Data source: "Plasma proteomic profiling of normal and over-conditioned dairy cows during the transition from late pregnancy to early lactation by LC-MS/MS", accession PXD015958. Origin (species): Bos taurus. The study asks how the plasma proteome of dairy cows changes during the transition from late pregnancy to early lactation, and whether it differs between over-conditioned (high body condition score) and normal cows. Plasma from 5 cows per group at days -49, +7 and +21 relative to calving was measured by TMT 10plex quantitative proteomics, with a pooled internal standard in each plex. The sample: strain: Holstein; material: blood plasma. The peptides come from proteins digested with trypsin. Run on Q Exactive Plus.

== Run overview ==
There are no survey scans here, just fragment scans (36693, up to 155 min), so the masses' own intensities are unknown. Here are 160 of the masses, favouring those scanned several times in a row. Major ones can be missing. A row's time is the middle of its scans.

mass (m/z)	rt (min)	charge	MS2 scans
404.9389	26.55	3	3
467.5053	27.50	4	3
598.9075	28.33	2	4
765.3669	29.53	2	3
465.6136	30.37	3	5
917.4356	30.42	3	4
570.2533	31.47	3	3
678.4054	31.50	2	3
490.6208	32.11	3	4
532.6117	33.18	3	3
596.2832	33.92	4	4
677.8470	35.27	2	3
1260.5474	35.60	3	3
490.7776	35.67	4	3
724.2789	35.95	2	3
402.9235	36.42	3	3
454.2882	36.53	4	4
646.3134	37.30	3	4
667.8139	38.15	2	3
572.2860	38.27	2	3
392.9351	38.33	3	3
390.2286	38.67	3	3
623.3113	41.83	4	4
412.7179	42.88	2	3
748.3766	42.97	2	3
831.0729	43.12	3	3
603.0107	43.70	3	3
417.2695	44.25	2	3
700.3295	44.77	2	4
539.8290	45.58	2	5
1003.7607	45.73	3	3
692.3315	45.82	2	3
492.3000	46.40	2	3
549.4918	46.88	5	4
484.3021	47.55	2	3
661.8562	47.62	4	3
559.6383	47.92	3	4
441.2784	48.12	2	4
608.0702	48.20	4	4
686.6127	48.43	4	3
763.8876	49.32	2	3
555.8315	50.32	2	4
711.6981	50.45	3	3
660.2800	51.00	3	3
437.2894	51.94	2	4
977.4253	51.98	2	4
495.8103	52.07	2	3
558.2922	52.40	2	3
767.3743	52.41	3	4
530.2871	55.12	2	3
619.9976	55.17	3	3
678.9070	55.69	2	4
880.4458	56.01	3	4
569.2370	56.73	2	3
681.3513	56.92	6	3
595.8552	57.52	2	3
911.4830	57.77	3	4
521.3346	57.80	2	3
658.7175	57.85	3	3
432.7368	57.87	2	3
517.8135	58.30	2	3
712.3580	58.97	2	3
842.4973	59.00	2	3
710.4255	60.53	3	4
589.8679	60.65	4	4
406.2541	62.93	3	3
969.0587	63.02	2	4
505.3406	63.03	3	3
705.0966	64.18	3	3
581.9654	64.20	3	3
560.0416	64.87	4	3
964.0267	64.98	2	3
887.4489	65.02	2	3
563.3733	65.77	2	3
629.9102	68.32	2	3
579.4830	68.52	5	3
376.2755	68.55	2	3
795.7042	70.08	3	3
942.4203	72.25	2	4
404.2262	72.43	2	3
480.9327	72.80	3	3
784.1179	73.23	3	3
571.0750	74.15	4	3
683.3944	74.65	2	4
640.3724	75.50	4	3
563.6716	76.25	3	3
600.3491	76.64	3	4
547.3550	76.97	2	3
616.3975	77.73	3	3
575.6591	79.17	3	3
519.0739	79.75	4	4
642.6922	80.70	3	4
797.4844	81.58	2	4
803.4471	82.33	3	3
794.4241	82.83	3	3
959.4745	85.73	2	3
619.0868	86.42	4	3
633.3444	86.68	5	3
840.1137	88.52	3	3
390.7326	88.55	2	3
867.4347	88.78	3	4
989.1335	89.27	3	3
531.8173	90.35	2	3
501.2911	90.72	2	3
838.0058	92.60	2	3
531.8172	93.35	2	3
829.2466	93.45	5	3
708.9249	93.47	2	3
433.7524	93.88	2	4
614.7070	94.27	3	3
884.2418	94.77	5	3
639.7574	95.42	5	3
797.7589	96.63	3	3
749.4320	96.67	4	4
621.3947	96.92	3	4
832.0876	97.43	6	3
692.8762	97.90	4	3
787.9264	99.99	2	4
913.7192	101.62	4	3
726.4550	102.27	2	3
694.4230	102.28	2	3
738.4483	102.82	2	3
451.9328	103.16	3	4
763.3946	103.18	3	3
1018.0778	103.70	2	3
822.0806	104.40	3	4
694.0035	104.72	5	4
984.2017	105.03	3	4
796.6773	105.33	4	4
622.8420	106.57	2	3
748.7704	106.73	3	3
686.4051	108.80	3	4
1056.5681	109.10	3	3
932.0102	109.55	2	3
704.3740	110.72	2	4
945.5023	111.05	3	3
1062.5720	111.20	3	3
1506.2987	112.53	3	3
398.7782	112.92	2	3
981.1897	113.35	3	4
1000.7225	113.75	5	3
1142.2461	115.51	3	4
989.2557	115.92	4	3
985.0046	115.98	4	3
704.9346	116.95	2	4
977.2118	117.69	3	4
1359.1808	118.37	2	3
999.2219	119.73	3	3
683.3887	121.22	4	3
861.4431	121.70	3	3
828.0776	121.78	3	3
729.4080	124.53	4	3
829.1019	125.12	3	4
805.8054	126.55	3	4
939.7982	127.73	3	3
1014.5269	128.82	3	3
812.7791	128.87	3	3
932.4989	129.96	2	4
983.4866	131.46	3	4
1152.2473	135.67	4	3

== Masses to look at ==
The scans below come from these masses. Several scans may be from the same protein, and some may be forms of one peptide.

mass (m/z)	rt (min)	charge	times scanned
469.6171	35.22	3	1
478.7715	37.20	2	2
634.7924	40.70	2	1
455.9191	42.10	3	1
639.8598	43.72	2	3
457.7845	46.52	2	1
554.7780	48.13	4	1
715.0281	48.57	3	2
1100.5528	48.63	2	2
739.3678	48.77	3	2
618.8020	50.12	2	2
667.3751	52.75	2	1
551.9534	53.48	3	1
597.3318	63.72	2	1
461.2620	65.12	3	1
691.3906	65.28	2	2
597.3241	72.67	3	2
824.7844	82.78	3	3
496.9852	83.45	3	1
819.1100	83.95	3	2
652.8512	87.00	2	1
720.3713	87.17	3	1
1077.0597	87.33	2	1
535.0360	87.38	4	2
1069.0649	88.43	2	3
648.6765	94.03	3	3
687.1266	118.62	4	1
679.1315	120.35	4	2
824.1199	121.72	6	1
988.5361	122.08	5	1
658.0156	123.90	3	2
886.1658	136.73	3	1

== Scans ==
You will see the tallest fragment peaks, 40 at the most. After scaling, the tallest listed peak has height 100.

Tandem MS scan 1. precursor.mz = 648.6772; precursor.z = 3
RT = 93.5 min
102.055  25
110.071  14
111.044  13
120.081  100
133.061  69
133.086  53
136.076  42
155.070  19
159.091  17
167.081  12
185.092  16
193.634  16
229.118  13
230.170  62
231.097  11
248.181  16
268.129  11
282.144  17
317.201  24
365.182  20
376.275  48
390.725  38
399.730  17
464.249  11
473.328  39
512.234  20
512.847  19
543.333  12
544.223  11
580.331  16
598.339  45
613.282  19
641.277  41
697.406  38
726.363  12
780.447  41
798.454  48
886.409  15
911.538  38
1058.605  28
Peak labels: 133.061 [y1], 886.409 [y8], 317.201 [b1], 598.339 [b4], 697.406 [b5], 798.454 [b6], 911.538 [b7], 1058.605 [b8], 229.118 [y2-NH3], 580.331 [b4-H2O], 780.447 [b6-H2O], 167.081 [int. PS-H2O], 185.092 [int. PS], 231.097 [int. TE], 282.144 [int. PPS], 512.234 [int. PPSTE], 544.223 [int. PSTEE], 641.277 [int. PPSTEE], 102.055 [imm(E)], 120.081 [imm(F)], 230.170 [intact tag]
Proposed sequence: [TMT6plex]-SPPSVTLFPPSTEELN 90%
Source protein: Immunoglobulin light chain, lambda gene cluster (IGL@, Q1RMN8)

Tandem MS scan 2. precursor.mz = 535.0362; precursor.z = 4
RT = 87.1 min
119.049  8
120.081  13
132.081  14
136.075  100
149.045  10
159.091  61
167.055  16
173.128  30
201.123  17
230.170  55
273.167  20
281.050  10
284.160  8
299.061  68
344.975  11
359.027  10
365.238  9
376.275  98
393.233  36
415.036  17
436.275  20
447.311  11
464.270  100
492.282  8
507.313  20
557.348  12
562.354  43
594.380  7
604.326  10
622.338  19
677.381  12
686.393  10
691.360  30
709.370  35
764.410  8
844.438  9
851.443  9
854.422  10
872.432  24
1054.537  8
Peak labels: 376.275 [y1], 562.354 [y2], 677.381 [y3], 764.410 [y4], 851.443 [y5], 393.233 [b1], 464.270 [b2], 622.338 [b4], 709.370 [b5], 872.432 [b6], 273.167 [y2-NH3++], 604.326 [b4-H2O], 691.360 [b5-H2O], 854.422 [b6-H2O], 1054.537 [b8-H2O], 365.238 [a1], 436.275 [a2], 507.313 [a3], 844.438 [a6], 173.128 [int. LS-CO], 201.123 [int. LS], 136.075 [imm(Y)], 159.091 [imm(W)], 230.170 [intact tag]
Proposed sequence: [TMT6plex]-YAASSYLSLTSSDWK[TMT6plex] 99%
Source protein: Immunoglobulin light chain, lambda gene cluster (IGL@, Q1RMN8)

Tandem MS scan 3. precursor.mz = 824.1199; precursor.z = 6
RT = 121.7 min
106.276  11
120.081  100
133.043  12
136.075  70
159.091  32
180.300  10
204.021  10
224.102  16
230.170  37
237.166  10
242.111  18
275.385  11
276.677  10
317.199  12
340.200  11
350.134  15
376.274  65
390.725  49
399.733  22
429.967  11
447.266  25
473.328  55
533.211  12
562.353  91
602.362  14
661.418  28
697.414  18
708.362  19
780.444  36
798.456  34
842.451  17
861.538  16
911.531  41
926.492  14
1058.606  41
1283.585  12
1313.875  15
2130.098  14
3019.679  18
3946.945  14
Peak labels: 376.274 [y1], 562.353 [y2], 661.418 [y3], 861.538 [y5], 317.199 [b1], 697.414 [b5], 798.456 [b6], 911.531 [b7], 1058.606 [b8], 780.444 [b6-H2O], 2130.098 [b36-H2O++], 224.102 [int. PGS-H2O], 242.111 [int. PGS], 350.134 [int. SDF], 120.081 [imm(F)], 133.043 [imm(C(cam))], 136.075 [imm(Y)], 159.091 [imm(W)], 230.170 [intact tag]
Proposed sequence: [TMT6plex]-SPPSVTLFPPSTEELNGNK[TMT6plex]ATLVC[Carbamidomethyl]LISDFYPGSVTVVWK[TMT6plex] via the M+2 peak 45% / [TMT6plex]-SPPSVTLFPPSTEELN[Deamidated]GNK[TMT6plex]ATLVC[Carbamidomethyl]LISDFYPGSVTVVWK[TMT6plex] via the M+1 peak 10% / none of these 45%
The extra dalton could be deamidation or an isotope peak.
Source protein: Immunoglobulin light chain, lambda gene cluster (IGL@, Q1RMN8), if the peptide is right

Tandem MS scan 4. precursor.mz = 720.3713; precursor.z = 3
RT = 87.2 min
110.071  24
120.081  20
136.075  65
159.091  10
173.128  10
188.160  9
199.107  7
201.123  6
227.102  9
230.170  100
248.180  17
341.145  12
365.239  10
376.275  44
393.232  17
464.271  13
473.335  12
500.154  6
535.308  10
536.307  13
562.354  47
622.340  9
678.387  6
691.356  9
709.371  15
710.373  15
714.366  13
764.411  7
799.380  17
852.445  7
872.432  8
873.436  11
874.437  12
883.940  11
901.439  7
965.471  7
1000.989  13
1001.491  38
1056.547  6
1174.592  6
Against scan 2, the neutral mass is about 21.98 Da heavier. Recurring here: that scan's b1, b2, b4, b5, b6, y1 and y2. Shifted by that mass: scan 2's y5 to 873.436.
Peak labels: 376.275 [y1], 562.354 [y2], 873.436 [y5], 1174.592 [y8], 883.940 [y14++], 393.232 [b1], 464.271 [b2], 535.308 [b3], 622.340 [b4], 709.371 [b5], 872.432 [b6], 691.356 [b5-H2O], 365.239 [a1], 714.366 [precursor-H2O+++], 173.128 [int. LS-CO], 201.123 [int. LS], 136.075 [imm(Y)], 159.091 [imm(W)], 230.170 [intact tag], 874.437 [y5 M+1]
Proposed sequence: [TMT6plex]-YAASSYLSLTSSDWK[TMT6plex] plus a sodium ion in place of a proton (+21.982 Da), site not determined 90%
Source protein: Immunoglobulin light chain, lambda gene cluster (IGL@, Q1RMN8)

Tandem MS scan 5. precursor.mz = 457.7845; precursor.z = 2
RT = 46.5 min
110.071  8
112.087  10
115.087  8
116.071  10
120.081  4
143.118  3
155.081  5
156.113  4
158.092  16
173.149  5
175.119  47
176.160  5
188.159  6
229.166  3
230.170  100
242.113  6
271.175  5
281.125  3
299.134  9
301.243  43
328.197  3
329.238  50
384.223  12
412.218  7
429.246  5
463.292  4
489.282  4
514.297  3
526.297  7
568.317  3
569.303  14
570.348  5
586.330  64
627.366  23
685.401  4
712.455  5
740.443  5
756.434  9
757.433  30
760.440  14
Peak labels: 175.119 [y1], 489.282 [y5], 586.330 [y6], 329.238 [b1], 570.348 [b4], 627.366 [b5], 740.443 [b6], 158.092 [y1-NH3], 271.175 [y2-NH3], 328.197 [y3-NH3], 568.317 [y6-H2O], 569.303 [y6-NH3], 301.243 [a1], 712.455 [a6], 155.081 [int. PG], 242.113 [int. PGS], 299.134 [int. PGSG], 412.218 [int. PGSGL], 112.087 [imm(R-NH3)], 230.170 [intact tag]
Proposed sequence: [TMT6plex]-VPGSGLR 98%
Source protein: Immunoglobulin light chain, lambda gene cluster (IGL@, Q1RMN8)

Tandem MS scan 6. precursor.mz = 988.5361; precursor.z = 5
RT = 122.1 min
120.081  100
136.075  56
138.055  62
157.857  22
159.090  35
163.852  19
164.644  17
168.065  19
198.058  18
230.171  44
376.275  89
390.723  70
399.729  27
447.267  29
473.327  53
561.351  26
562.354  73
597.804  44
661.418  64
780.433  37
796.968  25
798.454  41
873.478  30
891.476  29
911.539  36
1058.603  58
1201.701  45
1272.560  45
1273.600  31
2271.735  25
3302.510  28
Peak labels: 376.275 [y1], 562.354 [y2], 661.418 [y3], 1201.701 [y9], 798.454 [b6], 911.539 [b7], 1058.603 [b8], 120.081 [imm(F)], 136.075 [imm(Y)], 159.090 [imm(W)], 230.171 [intact tag]
Proposed sequence: [TMT6plex]-SPPSVTLFPPSTEELN[Deamidated]GNK[TMT6plex]ATLVC[Carbamidomethyl]LISDFYPGSVTVVWK[TMT6plex] 40% / [TMT6plex]-SPPSVTLFPPSTEELNGNK[TMT6plex]ATLVC[Carbamidomethyl]LISDFYPGSVTVVWK[TMT6plex] via the M+1 peak 10% / [TMT6plex]-SPPSVTLFPPSTEELNGN[Deamidated]K[TMT6plex]ATLVC[Carbamidomethyl]LISDFYPGSVTVVWK[TMT6plex] 10% / none of these 40%
The extra dalton could be deamidation or an isotope peak.
Source protein: Immunoglobulin light chain, lambda gene cluster (IGL@, Q1RMN8), if the peptide is right

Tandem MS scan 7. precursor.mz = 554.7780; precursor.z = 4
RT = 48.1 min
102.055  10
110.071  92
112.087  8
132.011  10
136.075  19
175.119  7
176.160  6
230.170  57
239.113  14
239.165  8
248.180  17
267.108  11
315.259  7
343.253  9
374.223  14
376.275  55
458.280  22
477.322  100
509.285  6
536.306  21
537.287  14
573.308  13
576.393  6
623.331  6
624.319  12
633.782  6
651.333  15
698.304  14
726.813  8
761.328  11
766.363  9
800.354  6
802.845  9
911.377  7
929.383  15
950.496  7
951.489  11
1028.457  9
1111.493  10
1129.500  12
Peak labels: -
Proposed sequence: unknown

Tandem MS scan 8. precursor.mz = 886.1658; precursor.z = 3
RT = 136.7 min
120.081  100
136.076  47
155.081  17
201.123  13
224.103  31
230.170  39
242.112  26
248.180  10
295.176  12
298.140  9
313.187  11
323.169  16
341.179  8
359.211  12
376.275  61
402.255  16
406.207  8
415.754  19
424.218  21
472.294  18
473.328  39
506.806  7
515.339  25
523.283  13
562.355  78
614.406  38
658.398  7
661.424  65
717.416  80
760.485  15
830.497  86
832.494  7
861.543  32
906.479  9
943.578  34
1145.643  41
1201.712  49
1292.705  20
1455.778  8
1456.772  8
Peak labels: 376.275 [y1], 562.355 [y2], 661.424 [y3], 760.485 [y4], 861.543 [y5], 1201.712 [y9], 402.255 [b2], 515.339 [b3], 614.406 [b4], 717.416 [b5], 830.497 [b6], 943.578 [b7], 1145.643 [b9], 1292.705 [b10], 1455.778 [b11], 472.294 [y6-NH3++], 155.081 [int. PG], 201.123 [int. IS], 224.103 [int. PGS-H2O], 242.112 [int. PGS], 341.179 [int. PGSV], 120.081 [imm(F)], 136.076 [imm(Y)], 230.170 [intact tag], 1456.772 [b11 M+1]
Proposed sequence: [TMT6plex]-ATLVCLISDFYPGSVTVVWK[TMT6plex] 99%
Source protein: Immunoglobulin light chain, lambda gene cluster (IGL@, Q1RMN8)

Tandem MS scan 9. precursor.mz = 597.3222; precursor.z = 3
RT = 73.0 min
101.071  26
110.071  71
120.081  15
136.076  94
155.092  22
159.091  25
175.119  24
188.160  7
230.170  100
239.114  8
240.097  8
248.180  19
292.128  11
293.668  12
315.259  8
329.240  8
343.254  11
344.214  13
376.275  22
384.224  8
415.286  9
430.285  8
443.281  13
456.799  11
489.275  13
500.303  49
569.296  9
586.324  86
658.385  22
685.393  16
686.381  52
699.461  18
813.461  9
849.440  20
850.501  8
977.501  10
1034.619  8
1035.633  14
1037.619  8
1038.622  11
Compared with scan 5, this peptide measures about 875.39 Da heavier. Recurring here: scan 5's y1, y5 and y6.
Peak labels: 175.119 [y1], 489.275 [y5], 586.324 [y6], 293.668 [y6++], 685.393 [y7], 813.461 [y8], 344.214 [b1], 443.281 [b2], 500.303 [b3], 686.381 [b4], 849.440 [b5], 977.501 [b6], 569.296 [y6-NH3], 415.286 [a2], 658.385 [a4], 292.128 [int. YQ], 101.071 [imm(Q)], 136.076 [imm(Y)], 159.091 [imm(W)], 230.170 [intact tag]
Proposed sequence: [TMT6plex]-NVGWYQQVPGSGLR 99%
Source protein: Immunoglobulin light chain, lambda gene cluster (IGL@, Q1RMN8)

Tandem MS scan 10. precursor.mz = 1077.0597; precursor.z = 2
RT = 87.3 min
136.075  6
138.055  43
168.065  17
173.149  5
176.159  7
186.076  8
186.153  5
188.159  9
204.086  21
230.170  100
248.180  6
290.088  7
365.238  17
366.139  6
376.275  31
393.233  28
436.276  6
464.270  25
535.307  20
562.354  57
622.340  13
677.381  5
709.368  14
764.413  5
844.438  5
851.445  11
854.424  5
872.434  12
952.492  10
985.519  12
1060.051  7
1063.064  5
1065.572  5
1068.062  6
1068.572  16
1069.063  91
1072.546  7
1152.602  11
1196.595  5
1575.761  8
Peak labels: -
Proposed sequence: unassigned

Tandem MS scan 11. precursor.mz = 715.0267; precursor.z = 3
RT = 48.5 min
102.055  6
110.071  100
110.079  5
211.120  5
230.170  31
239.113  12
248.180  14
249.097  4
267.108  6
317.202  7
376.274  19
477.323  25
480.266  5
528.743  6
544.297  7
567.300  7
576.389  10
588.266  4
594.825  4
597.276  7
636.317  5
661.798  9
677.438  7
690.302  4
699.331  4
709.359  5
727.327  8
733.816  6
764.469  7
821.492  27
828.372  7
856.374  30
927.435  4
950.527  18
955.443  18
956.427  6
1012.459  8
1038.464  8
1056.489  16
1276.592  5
Peak labels: 376.274 [y1], 477.323 [y2], 576.389 [y3], 677.438 [y4], 764.469 [y5], 821.492 [y6], 950.527 [y7], 544.297 [y8++], 594.825 [y9++], 317.202 [b1], 480.266 [b2], 567.300 [b3], 727.327 [b4], 856.374 [b5], 955.443 [b6], 1056.489 [b7], 597.276 [b8++], 661.798 [b9++], 690.302 [b10++], 733.816 [b11++], 1038.464 [b7-H2O], 588.266 [b8-H2O++], 699.331 [a4], 828.372 [a5], 709.359 [precursor-NH3+++], 211.120 [int. TH-CO], 239.113 [int. TH], 249.097 [int. HE-H2O], 267.108 [int. HE], 102.055 [imm(E)], 110.071 [imm(H)], 230.170 [intact tag]
Proposed sequence: [TMT6plex]-SYSC[Carbamidomethyl]EVTHEGSTVTK[TMT6plex] 99%
Source protein: Immunoglobulin light chain, lambda gene cluster (IGL@, Q1RMN8)

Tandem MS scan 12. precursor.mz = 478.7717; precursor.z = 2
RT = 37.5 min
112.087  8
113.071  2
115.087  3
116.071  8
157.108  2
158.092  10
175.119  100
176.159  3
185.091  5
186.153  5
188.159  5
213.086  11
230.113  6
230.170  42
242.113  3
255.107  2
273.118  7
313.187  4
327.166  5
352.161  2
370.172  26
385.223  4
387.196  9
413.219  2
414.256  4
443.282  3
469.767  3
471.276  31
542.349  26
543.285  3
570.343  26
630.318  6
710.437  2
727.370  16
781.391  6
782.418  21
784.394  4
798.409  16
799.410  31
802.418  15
Peak labels: 175.119 [y1], 387.196 [y3], 543.285 [y5], 630.318 [y6], 414.256 [b2], 471.276 [b3], 570.343 [b4], 782.418 [b6], 157.108 [y1-H2O], 158.092 [y1-NH3], 273.118 [y2-NH3], 370.172 [y3-NH3], 443.282 [a3], 542.349 [a4], 469.767 [precursor-H2O++], 185.091 [int. PD-CO], 213.086 [int. PD], 112.087 [imm(R-NH3)], 230.170 [intact tag]
Proposed sequence: [TMT6plex]-PSGVPDR 95%
Source protein: Immunoglobulin light chain, lambda gene cluster (IGL@, Q1RMN8)

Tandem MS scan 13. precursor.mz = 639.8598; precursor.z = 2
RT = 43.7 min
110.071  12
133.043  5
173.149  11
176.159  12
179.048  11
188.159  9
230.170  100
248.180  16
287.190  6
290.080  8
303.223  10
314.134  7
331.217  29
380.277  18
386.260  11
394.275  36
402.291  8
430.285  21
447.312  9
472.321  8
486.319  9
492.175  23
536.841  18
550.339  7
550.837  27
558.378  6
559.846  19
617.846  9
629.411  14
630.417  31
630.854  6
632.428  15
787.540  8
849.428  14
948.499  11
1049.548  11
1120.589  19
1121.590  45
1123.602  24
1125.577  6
Peak labels: 179.048 [y1], 492.175 [y4], 849.428 [y5], 948.499 [y6], 331.217 [b1], 430.285 [b2], 787.540 [b3], 486.319 [b5++], 550.837 [b6++], 290.080 [y2-H2O], 303.223 [a1], 402.291 [a2], 630.854 [precursor-H2O++], 314.134 [int. PSE], 133.043 [imm(C(cam))], 230.170 [intact tag]
Proposed sequence: [TMT6plex]-TVK[TMT6plex]PSEC[Carbamidomethyl] 98%
Source protein: Immunoglobulin light chain, lambda gene cluster (IGL@, Q1RMN8)

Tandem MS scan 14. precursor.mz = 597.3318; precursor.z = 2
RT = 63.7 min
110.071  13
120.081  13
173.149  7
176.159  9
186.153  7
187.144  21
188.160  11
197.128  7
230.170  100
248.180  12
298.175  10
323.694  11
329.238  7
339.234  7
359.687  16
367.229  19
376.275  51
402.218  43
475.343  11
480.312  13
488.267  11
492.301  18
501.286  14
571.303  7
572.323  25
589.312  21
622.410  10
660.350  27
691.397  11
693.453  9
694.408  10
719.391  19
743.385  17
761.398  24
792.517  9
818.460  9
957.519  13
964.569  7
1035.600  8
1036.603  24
Peak labels: 488.267 [b3], 589.312 [b4], 660.350 [b5], 761.398 [b6], 571.303 [b4-H2O], 743.385 [b6-H2O], 957.519 [b8-H2O], 230.170 [intact tag]
Proposed sequence: [TMT6plex]-SGNTATLTIS 75% / none of these 25%
Source protein: Immunoglobulin light chain, lambda gene cluster (IGL@, Q1RMN8), if the peptide is right

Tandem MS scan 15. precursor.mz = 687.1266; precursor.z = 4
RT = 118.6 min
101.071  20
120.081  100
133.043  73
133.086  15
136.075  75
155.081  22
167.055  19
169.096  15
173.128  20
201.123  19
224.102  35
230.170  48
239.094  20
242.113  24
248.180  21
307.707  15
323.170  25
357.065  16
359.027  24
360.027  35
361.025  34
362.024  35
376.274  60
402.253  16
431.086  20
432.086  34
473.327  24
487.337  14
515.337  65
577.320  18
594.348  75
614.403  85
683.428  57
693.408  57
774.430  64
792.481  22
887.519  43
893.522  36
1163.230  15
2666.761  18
Against scan 8, this peptide measures about 89.00 Da heavier. Recurring here: that scan's b2, b3, b4 and y1.
Peak labels: 376.274 [y1], 594.348 [y2], 693.408 [y3], 792.481 [y4], 893.522 [y5], 402.253 [b2], 515.337 [b3], 614.403 [b4], 774.430 [b5], 887.519 [b6], 577.320 [y2-NH3], 487.337 [a3], 155.081 [int. PG], 173.128 [int. IS-CO], 201.123 [int. IS], 224.102 [int. PGS-H2O], 242.113 [int. PGS], 120.081 [imm(F)], 133.043 [imm(C(cam))], 136.075 [imm(Y)], 230.170 [intact tag]
Proposed sequence: [TMT6plex]-ATLVC[Carbamidomethyl]LISDFYPGSVTVVW[Dioxidation]K[TMT6plex] 90%
Source protein: Immunoglobulin light chain, lambda gene cluster (IGL@, Q1RMN8)

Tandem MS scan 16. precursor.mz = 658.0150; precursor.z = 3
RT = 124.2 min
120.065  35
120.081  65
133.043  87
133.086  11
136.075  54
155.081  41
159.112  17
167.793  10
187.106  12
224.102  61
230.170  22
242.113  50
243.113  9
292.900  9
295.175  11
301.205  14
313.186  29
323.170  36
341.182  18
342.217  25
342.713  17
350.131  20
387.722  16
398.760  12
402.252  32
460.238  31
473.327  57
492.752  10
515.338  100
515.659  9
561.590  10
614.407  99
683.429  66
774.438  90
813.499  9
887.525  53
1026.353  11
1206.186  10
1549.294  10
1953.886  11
Against scan 8, this peptide measures about 684.45 Da lighter. Shared peaks include scan 8's b2, b3 and b4.
Peak labels: 120.065 [y1], 460.238 [y5], 301.205 [b1], 402.252 [b2], 515.338 [b3], 614.407 [b4], 774.438 [b5], 887.525 [b6], 155.081 [int. PG], 159.112 [int. SV-CO], 187.106 [int. SV], 224.102 [int. PGS-H2O], 242.113 [int. PGS], 341.182 [int. PGSV], 350.131 [int. SDF], 120.081 [imm(F)], 133.043 [imm(C(cam))], 136.075 [imm(Y)], 230.170 [intact tag]
Proposed sequence: [TMT6plex]-ATLVC[Carbamidomethyl]LISDFYPGSVT 99%
Source protein: Immunoglobulin light chain, lambda gene cluster (IGL@, Q1RMN8)

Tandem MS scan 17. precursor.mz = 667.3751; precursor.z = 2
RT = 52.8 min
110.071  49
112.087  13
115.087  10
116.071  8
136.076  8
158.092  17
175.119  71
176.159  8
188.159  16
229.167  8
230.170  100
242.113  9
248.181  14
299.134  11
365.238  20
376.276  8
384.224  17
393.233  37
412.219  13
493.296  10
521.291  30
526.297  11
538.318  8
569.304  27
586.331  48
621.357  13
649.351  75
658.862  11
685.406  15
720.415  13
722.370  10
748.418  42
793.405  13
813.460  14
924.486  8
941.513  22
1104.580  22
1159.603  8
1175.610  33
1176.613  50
Relative to scan 5, this peptide measures about 419.18 Da heavier. Shared peaks include that scan's y1 and y6. Moved by the same mass: that scan's b1 to 748.418 (b4 here).
Peak labels: 175.119 [y1], 586.331 [y6], 813.460 [y8], 941.513 [y9], 393.233 [b1], 521.291 [b2], 649.351 [b3], 748.418 [b4], 158.092 [y1-NH3], 569.304 [y6-NH3], 924.486 [y9-NH3], 365.238 [a1], 493.296 [a2], 621.357 [a3], 658.862 [precursor-NH3++], 242.113 [int. PGS], 299.134 [int. PGSG], 412.219 [int. PGSGL], 112.087 [imm(R-NH3)], 136.076 [imm(Y)], 230.170 [intact tag]
Proposed sequence: [TMT6plex]-YQQVPGSGLR 99%
Source protein: Immunoglobulin light chain, lambda gene cluster (IGL@, Q1RMN8)

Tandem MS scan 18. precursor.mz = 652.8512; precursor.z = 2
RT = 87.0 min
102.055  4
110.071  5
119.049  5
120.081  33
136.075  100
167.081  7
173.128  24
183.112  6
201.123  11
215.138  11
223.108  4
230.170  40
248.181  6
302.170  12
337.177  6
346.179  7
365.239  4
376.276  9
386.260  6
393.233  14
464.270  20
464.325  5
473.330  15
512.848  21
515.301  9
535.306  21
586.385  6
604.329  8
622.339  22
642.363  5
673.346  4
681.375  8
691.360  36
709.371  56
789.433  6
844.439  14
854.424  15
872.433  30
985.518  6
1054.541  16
Compared with scan 2, this peptide measures about 832.43 Da lighter. Recurring here: that scan's b1, b2, b4, b5 and b6.
Peak labels: 393.233 [b1], 464.270 [b2], 535.306 [b3], 622.339 [b4], 709.371 [b5], 872.433 [b6], 985.518 [b7], 102.055 [y1-H2O], 215.138 [y2-H2O], 302.170 [y3-H2O], 604.329 [b4-H2O], 691.360 [b5-H2O], 854.424 [b6-H2O], 1054.541 [b8-H2O], 365.239 [a1], 681.375 [a5], 844.439 [a6], 173.128 [int. LS-CO], 183.112 [int. LS-H2O], 201.123 [int. LS], 136.075 [imm(Y)], 230.170 [intact tag]
Proposed sequence: [TMT6plex]-YAASSYLSLT 99%
Source protein: Immunoglobulin light chain, lambda gene cluster (IGL@, Q1RMN8)

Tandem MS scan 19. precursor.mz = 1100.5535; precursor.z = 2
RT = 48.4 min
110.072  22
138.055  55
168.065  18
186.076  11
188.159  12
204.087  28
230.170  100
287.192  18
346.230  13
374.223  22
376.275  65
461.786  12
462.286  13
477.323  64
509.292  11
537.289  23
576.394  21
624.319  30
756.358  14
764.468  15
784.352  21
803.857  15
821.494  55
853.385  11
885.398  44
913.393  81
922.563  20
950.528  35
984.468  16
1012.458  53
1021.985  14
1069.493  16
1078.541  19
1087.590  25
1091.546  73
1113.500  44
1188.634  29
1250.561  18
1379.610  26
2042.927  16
Compared with scan 11, the neutral mass is about 57.03 Da heavier. Recurring here: scan 11's y1, y2, y3, y5, y6 and y7. Moved by the same mass: scan 11's b2 to 537.289 (b3 here), b3 to 624.319 (b4 here), b4 to 784.352 (b5 here), b5 to 913.393 (b6 here), b6 to 1012.458 (b7 here).
Peak labels: 376.275 [y1], 477.323 [y2], 576.394 [y3], 764.468 [y5], 821.494 [y6], 950.528 [y7], 1087.590 [y8], 1188.634 [y9], 287.192 [b1], 374.223 [b2], 537.289 [b3], 624.319 [b4], 784.352 [b5], 913.393 [b6], 1012.458 [b7], 1113.500 [b8], 1250.561 [b9], 1379.610 [b10], 803.857 [b13-H2O++], 853.385 [b14-H2O++], 346.230 [a2], 509.292 [a3], 756.358 [a5], 885.398 [a6], 984.468 [a7], 1091.546 [precursor-H2O++], 110.072 [imm(H)], 230.170 [intact tag]
Proposed sequence: [TMT6plex]-GSYSC[Carbamidomethyl]EVTHEGSTVTK[TMT6plex] 99%
Source protein: Immunoglobulin light chain, lambda gene cluster (IGL@, Q1RMN8)

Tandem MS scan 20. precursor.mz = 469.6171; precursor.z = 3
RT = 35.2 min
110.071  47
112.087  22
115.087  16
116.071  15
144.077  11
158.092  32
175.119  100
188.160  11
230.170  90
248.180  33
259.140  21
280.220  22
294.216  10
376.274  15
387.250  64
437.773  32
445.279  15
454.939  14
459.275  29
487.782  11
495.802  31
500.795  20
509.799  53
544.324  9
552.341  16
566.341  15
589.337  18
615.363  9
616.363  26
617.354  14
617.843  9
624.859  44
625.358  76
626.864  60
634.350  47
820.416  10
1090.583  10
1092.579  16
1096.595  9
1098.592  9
Peak labels: 175.119 [y1], 634.350 [y6], 820.416 [y8], 294.216 [b1++], 387.250 [b3++], 459.275 [b5++], 509.799 [b6++], 566.341 [b7++], 158.092 [y1-NH3], 259.140 [y2-NH3], 500.795 [b6-H2O++], 112.087 [imm(R-NH3)], 230.170 [intact tag]
Proposed sequence: [TMT6plex]-K[TMT6plex]ADGSTITR 99%
Source protein: Immunoglobulin light chain, lambda gene cluster (IGL@, Q1RMN8)

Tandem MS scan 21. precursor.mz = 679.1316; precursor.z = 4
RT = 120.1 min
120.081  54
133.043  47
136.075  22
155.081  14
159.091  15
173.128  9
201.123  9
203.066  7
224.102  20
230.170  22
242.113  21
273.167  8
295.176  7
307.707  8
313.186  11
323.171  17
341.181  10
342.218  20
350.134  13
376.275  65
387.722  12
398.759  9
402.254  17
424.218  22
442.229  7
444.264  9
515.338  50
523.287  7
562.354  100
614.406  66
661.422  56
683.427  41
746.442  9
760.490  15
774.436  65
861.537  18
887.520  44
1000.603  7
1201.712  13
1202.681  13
Relative to scan 8, this peptide measures about 57.02 Da heavier. Recurring here: scan 8's b3, b4, y1, y2, y3, y4, y5 and y9. Moved by the same mass: scan 8's b5 to 774.436, b6 to 887.520, b7 to 1000.603.
Peak labels: 376.275 [y1], 562.354 [y2], 661.422 [y3], 760.490 [y4], 861.537 [y5], 1201.712 [y9], 402.254 [b2], 515.338 [b3], 614.406 [b4], 774.436 [b5], 887.520 [b6], 1000.603 [b7], 273.167 [y2-NH3++], 746.442 [a5], 155.081 [int. PG], 173.128 [int. IS-CO], 201.123 [int. IS], 203.066 [int. SD], 224.102 [int. PGS-H2O], 242.113 [int. PGS], 341.181 [int. PGSV], 350.134 [int. SDF], 442.229 [int. PGSVT], 120.081 [imm(F)], 133.043 [imm(C(cam))], 136.075 [imm(Y)], 159.091 [imm(W)], 230.170 [intact tag]
Proposed sequence: [TMT6plex]-ATLVC[Carbamidomethyl]LISDFYPGSVTVVWK[TMT6plex] 99%
Source protein: Immunoglobulin light chain, lambda gene cluster (IGL@, Q1RMN8)

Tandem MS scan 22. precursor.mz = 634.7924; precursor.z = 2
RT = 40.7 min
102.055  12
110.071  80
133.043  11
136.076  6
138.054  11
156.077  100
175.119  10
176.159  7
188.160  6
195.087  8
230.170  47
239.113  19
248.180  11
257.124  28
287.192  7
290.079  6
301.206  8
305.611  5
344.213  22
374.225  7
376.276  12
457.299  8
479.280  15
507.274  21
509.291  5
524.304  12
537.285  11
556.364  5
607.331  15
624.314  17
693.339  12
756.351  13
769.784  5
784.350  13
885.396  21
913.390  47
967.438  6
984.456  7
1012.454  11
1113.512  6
Relative to scan 19, this peptide measures about 931.52 Da lighter. The peaks in common include that scan's b1, b2, b3, b4, b5, b6, b7 and b8.
Peak labels: 156.077 [y1], 257.124 [y2], 287.192 [b1], 374.225 [b2], 537.285 [b3], 624.314 [b4], 784.350 [b5], 913.390 [b6], 1012.454 [b7], 1113.512 [b8], 239.113 [y2-H2O], 509.291 [a3], 756.351 [a5], 885.396 [a6], 290.079 [int. C[Carbamidomethyl]E], 102.055 [imm(E)], 110.071 [imm(H)], 133.043 [imm(C(cam))], 136.076 [imm(Y)], 230.170 [intact tag]
Proposed sequence: [TMT6plex]-GSYSC[Carbamidomethyl]EVTH 99%
Source protein: Immunoglobulin light chain, lambda gene cluster (IGL@, Q1RMN8)

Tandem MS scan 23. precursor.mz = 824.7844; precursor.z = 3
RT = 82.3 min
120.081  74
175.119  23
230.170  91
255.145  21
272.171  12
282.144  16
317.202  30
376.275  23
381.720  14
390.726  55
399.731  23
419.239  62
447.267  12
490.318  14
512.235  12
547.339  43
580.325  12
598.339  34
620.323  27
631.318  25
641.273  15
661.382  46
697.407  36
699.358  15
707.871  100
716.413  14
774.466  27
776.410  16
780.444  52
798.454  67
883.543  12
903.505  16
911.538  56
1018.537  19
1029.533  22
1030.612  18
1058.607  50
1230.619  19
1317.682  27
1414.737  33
Against scan 1, this peptide measures about 528.32 Da heavier. Shared peaks include scan 1's b1, b4, b5, b6, b7 and b8. Shifted by that mass: that scan's y1 to 661.382 (y4 here), y8 to 1414.737 (y11 here).
Peak labels: 376.275 [y1], 490.318 [y2], 547.339 [y3], 661.382 [y4], 774.466 [y5], 903.505 [y6], 1317.682 [y10], 1414.737 [y11], 707.871 [y11++], 317.202 [b1], 598.339 [b4], 697.407 [b5], 798.454 [b6], 911.538 [b7], 1058.607 [b8], 699.358 [y11-NH3++], 580.325 [b4-H2O], 780.444 [b6-H2O], 883.543 [a7], 1030.612 [a8], 282.144 [int. PPS], 512.235 [int. PPSTE], 641.273 [int. PPSTEE], 120.081 [imm(F)], 230.170 [intact tag]
Proposed sequence: [TMT6plex]-SPPSVTLFPPSTEELNGNK[TMT6plex] 99%
Source protein: Immunoglobulin light chain, lambda gene cluster (IGL@, Q1RMN8)

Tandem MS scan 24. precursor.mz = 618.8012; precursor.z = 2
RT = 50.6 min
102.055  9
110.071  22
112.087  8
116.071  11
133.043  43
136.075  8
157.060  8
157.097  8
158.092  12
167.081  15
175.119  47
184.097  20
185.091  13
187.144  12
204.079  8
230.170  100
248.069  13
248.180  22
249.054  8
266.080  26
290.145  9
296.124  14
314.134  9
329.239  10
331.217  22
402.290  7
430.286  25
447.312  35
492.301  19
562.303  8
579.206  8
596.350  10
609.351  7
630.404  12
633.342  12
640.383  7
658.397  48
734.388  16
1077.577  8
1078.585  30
Peak labels: 266.080 [y2], 579.206 [y5], 331.217 [b1], 430.286 [b2], 658.397 [b3], 248.069 [y2-H2O], 640.383 [b3-H2O], 402.290 [a2], 630.404 [a3], 296.124 [int. PSE-H2O], 314.134 [int. PSE], 102.055 [imm(E)], 133.043 [imm(C(cam))], 230.170 [intact tag]
Proposed sequence: [TMT6plex]-TVK[Succinyl]PSEC[Carbamidomethyl]S 90%
Source protein: Immunoglobulin light chain, lambda gene cluster (IGL@, Q1RMN8)

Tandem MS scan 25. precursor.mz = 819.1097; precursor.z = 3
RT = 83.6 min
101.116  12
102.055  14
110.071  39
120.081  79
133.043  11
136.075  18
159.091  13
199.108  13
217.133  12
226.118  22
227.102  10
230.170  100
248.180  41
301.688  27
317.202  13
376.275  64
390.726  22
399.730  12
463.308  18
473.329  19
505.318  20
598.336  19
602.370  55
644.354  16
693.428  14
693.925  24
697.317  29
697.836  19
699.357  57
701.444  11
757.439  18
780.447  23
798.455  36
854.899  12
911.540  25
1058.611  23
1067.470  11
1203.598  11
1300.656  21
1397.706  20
Peak labels: 376.275 [y1], 644.354 [y4], 757.439 [y5], 1203.598 [y9], 1300.656 [y10], 1397.706 [y11], 699.357 [y11++], 317.202 [b1], 598.336 [b4], 798.455 [b6], 911.540 [b7], 1058.611 [b8], 780.447 [b6-H2O], 102.055 [imm(E)], 120.081 [imm(F)], 230.170 [intact tag]
Proposed sequence: [TMT6plex]-SPPSVTLFPPSTEELN[Ammonia-loss]GNK[TMT6plex] 35% / [TMT6plex]-SPPSVTLFPPSTEELNGN[Ammonia-loss]K[TMT6plex] 35% / none of these 30%
These differ only in where the modification sits.
Source protein: Immunoglobulin light chain, lambda gene cluster (IGL@, Q1RMN8), if the peptide is right

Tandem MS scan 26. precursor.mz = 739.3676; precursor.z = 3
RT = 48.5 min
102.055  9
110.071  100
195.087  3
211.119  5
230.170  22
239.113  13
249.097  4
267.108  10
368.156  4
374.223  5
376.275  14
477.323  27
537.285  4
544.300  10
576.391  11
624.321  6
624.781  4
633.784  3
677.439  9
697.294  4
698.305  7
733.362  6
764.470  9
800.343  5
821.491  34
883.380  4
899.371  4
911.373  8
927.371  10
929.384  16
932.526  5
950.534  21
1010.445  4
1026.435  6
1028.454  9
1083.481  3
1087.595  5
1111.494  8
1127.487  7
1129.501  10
Peak labels: -
Proposed sequence: no peptide assigned

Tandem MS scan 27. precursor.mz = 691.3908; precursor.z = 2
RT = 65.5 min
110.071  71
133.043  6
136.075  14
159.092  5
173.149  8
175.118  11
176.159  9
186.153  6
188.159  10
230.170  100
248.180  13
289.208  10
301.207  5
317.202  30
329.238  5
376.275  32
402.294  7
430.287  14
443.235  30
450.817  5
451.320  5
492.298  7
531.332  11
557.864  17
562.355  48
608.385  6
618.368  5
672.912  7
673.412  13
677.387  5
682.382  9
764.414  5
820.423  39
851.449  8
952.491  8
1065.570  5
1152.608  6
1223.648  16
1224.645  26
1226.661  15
Against scan 2, the neutral mass is about 755.35 Da lighter. Shared peaks include scan 2's y1, y2, y3, y4 and y5.
Peak labels: 376.275 [y1], 562.355 [y2], 677.387 [y3], 764.414 [y4], 851.449 [y5], 952.491 [y6], 1065.570 [y7], 317.202 [b1], 430.287 [b2], 531.332 [b3], 618.368 [b4], 820.423 [b6], 289.208 [a1], 402.294 [a2], 682.382 [precursor-H2O++], 159.092 [imm(W)], 230.170 [intact tag]
Proposed sequence: [TMT6plex]-SLTSSDWK[TMT6plex] 99%
Source protein: Immunoglobulin light chain, lambda gene cluster (IGL@, Q1RMN8)

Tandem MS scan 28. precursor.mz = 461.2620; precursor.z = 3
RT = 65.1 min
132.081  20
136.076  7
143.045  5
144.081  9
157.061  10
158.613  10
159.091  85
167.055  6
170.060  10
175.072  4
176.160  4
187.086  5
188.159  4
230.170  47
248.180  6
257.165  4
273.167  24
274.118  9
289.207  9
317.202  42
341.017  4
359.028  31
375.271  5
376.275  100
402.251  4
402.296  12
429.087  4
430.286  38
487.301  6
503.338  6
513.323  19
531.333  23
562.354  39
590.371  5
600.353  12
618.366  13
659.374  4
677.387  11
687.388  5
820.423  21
The same neutral mass as scan 27, in a different charge state and at about the same time. Recurring here: scan 27's b1, b2, b3, b4, b6, y1, y2 and y3.
Peak labels: 376.275 [y1], 562.354 [y2], 677.387 [y3], 317.202 [b1], 430.286 [b2], 531.333 [b3], 618.366 [b4], 820.423 [b6], 273.167 [y2-NH3++], 659.374 [y3-H2O], 513.323 [b3-H2O], 600.353 [b4-H2O], 687.388 [b5-H2O], 289.207 [a1], 503.338 [a3], 590.371 [a4], 157.061 [int. SS-H2O], 175.072 [int. SS], 159.091 [imm(W)], 230.170 [intact tag]
Proposed sequence: [TMT6plex]-SLTSSDWK[TMT6plex] 99%
Source protein: Immunoglobulin light chain, lambda gene cluster (IGL@, Q1RMN8)

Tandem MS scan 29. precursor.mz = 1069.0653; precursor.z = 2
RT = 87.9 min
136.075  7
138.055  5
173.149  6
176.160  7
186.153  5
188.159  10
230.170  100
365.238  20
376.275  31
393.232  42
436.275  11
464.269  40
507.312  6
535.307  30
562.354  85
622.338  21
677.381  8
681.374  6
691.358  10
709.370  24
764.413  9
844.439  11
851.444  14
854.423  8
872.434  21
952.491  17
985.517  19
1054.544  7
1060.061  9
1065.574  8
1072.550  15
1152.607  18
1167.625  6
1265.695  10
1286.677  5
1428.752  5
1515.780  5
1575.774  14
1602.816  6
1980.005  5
The same neutral mass as scan 2, in a different charge state. Recurring here: scan 2's b4, b5, b6, y1, y2, y3, y4 and y5.
Peak labels: 376.275 [y1], 562.354 [y2], 677.381 [y3], 764.413 [y4], 851.444 [y5], 952.491 [y6], 1065.574 [y7], 1152.607 [y8], 1265.695 [y9], 1428.752 [y10], 1515.780 [y11], 1602.816 [y12], 393.232 [b1], 464.269 [b2], 535.307 [b3], 622.338 [b4], 709.370 [b5], 872.434 [b6], 985.517 [b7], 1072.550 [b8], 1286.677 [b10], 1575.774 [b13], 691.358 [b5-H2O], 854.423 [b6-H2O], 1054.544 [b8-H2O], 1167.625 [b9-H2O], 365.238 [a1], 436.275 [a2], 507.312 [a3], 681.374 [a5], 844.439 [a6], 1060.061 [precursor-H2O++], 136.075 [imm(Y)], 230.170 [intact tag]
Proposed sequence: [TMT6plex]-YAASSYLSLTSSDWK[TMT6plex] 99%
Source protein: Immunoglobulin light chain, lambda gene cluster (IGL@, Q1RMN8)

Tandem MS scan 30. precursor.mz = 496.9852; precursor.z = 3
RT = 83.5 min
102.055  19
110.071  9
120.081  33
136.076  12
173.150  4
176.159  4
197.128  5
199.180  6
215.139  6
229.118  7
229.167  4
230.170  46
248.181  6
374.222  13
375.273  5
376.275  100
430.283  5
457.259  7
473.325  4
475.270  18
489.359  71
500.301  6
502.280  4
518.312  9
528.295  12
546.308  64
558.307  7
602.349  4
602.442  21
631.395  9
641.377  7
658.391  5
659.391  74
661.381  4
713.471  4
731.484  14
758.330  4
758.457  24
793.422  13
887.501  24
Peak labels: 376.275 [y1], 489.359 [y2], 602.442 [y3], 731.484 [y4], 430.283 [b2], 659.391 [b4], 758.457 [b5], 887.501 [b6], 713.471 [y4-H2O], 641.377 [b4-H2O], 631.395 [a4], 229.118 [int. VE], 102.055 [imm(E)], 230.170 [intact tag]
Proposed sequence: [TMT6plex]-ISQTVEILK[TMT6plex] 99%
Source protein: Septin-5 (SEPTIN5, Q0VC68)

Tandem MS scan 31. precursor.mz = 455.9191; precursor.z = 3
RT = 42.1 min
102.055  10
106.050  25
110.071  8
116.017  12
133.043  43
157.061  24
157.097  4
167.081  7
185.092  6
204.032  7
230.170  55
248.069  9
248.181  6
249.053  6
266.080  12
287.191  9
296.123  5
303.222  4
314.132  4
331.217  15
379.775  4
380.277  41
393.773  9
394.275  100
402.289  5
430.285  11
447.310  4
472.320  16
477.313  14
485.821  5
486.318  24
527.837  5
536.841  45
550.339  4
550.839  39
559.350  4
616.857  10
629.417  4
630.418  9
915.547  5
Against scan 13, the neutral mass is about 87.03 Da heavier. Shared peaks include scan 13's b1, b2, b5++ and b6++. Shifted by that mass: that scan's y1 to 266.080 (y2 here).
Peak labels: 106.050 [y1], 266.080 [y2], 331.217 [b1], 430.285 [b2], 394.275 [b3++], 486.318 [b5++], 550.839 [b6++], 248.069 [y2-H2O], 477.313 [b5-H2O++], 303.222 [a1], 402.289 [a2], 157.097 [int. PS-CO], 167.081 [int. PS-H2O], 185.092 [int. PS], 296.123 [int. PSE-H2O], 314.132 [int. PSE], 102.055 [imm(E)], 133.043 [imm(C(cam))], 230.170 [intact tag]
Proposed sequence: [TMT6plex]-TVK[TMT6plex]PSEC[Carbamidomethyl]S 99%
Source protein: Immunoglobulin light chain, lambda gene cluster (IGL@, Q1RMN8)

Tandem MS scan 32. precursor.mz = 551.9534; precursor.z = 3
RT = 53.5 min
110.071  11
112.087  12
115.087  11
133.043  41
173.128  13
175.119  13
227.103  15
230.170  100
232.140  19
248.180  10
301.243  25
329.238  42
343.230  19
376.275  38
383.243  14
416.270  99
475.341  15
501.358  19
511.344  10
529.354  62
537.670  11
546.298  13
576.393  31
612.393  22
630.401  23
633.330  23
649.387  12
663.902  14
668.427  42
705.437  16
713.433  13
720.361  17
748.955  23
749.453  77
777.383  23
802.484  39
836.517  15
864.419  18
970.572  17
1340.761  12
Peak labels: 175.119 [y1], 232.140 [y2], 546.298 [y5], 633.330 [y6], 720.361 [y7], 777.383 [y8], 864.419 [y9], 329.238 [b1], 416.270 [b2], 529.354 [b3], 630.401 [b4], 511.344 [b3-H2O], 612.393 [b4-H2O], 301.243 [a1], 501.358 [a3], 112.087 [imm(R-NH3)], 133.043 [imm(C(cam))], 230.170 [intact tag]
Proposed sequence: [TMT6plex]-VSITC[Carbamidomethyl]SGSSSNIGR 99%
Source protein: Immunoglobulin light chain, lambda gene cluster (IGL@, Q1RMN8)
Probable second peptide in the scan: [TMT6plex]-VSIRPAPETVK[TMT6plex] (3+), giving 376.275 [y1], 475.341 [y2], 576.393 [y3], 705.437 [y4], 802.484 [y5], 970.572 [y7]

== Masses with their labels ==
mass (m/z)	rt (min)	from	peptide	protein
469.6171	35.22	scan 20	[TMT6plex]-K[TMT6plex]ADGSTITR	IGL@
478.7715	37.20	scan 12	[TMT6plex]-PSGVPDR	IGL@
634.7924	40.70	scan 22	[TMT6plex]-GSYSC[Carbamidomethyl]EVTH	IGL@
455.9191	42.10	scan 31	[TMT6plex]-TVK[TMT6plex]PSEC[Carbamidomethyl]S	IGL@
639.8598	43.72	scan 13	[TMT6plex]-TVK[TMT6plex]PSEC[Carbamidomethyl]	IGL@
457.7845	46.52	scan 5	[TMT6plex]-VPGSGLR	IGL@
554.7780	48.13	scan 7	unknown	-
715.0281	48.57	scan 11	[TMT6plex]-SYSC[Carbamidomethyl]EVTHEGSTVTK[TMT6plex]	IGL@
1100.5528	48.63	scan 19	[TMT6plex]-GSYSC[Carbamidomethyl]EVTHEGSTVTK[TMT6plex]	IGL@
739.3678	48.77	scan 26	unknown	-
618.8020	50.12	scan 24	[TMT6plex]-TVK[Succinyl]PSEC[Carbamidomethyl]S	IGL@
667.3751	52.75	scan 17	[TMT6plex]-YQQVPGSGLR	IGL@
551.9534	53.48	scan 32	[TMT6plex]-VSITC[Carbamidomethyl]SGSSSNIGR	IGL@
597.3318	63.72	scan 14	[TMT6plex]-SGNTATLTIS (uncertain)	IGL@, if the peptide is right
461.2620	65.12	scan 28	[TMT6plex]-SLTSSDWK[TMT6plex]	IGL@
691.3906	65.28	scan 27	[TMT6plex]-SLTSSDWK[TMT6plex]	IGL@
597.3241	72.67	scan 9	[TMT6plex]-NVGWYQQVPGSGLR	IGL@
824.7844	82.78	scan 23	[TMT6plex]-SPPSVTLFPPSTEELNGNK[TMT6plex]	IGL@
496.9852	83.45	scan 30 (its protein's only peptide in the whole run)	[TMT6plex]-ISQTVEILK[TMT6plex]	SEPTIN5 (rests on one peptide)
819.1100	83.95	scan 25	[TMT6plex]-SPPSVTLFPPSTEELN[Ammonia-loss]GNK[TMT6plex] (only a guess)	IGL@, if the peptide is right
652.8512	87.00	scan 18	[TMT6plex]-YAASSYLSLT	IGL@
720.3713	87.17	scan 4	[TMT6plex]-YAASSYLSLTSSDWK[TMT6plex], carrying a sodium ion in place of a proton (+21.982 Da) at an undetermined site	IGL@
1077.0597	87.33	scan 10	unknown	-
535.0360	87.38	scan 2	[TMT6plex]-YAASSYLSLTSSDWK[TMT6plex]	IGL@
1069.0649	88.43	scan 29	[TMT6plex]-YAASSYLSLTSSDWK[TMT6plex]	IGL@
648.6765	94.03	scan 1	[TMT6plex]-SPPSVTLFPPSTEELN	IGL@
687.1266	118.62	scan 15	[TMT6plex]-ATLVC[Carbamidomethyl]LISDFYPGSVTVVW[Dioxidation]K[TMT6plex]	IGL@
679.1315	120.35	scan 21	[TMT6plex]-ATLVC[Carbamidomethyl]LISDFYPGSVTVVWK[TMT6plex]	IGL@
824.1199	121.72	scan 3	[TMT6plex]-SPPSVTLFPPSTEELNGNK[TMT6plex]ATLVC[Carbamidomethyl]LISDFYPGSVTVVWK[TMT6plex] via the M+2 peak (only a guess)	IGL@, if the peptide is right
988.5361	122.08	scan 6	[TMT6plex]-SPPSVTLFPPSTEELN[Deamidated]GNK[TMT6plex]ATLVC[Carbamidomethyl]LISDFYPGSVTVVWK[TMT6plex] (only a guess)	IGL@, if the peptide is right
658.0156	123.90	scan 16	[TMT6plex]-ATLVC[Carbamidomethyl]LISDFYPGSVT	IGL@
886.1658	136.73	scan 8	[TMT6plex]-ATLVCLISDFYPGSVTVVWK[TMT6plex]	IGL@

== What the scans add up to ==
- Scans 1, 2, 4, 5, 8, 9, 11, 12, 13, 15, 16, 17, 18, 19, 20, 21, 22, 23, 24, 27, 28, 29, 31 and 32: 18 peptides of Immunoglobulin light chain, lambda gene cluster (IGL@, Q1RMN8). These scans cover residues 37-50, 52-65, 75-81, 133-179, 194-208 and 211-234 of its 234 residues. Scans 3, 6, 14 and 25 may belong here too.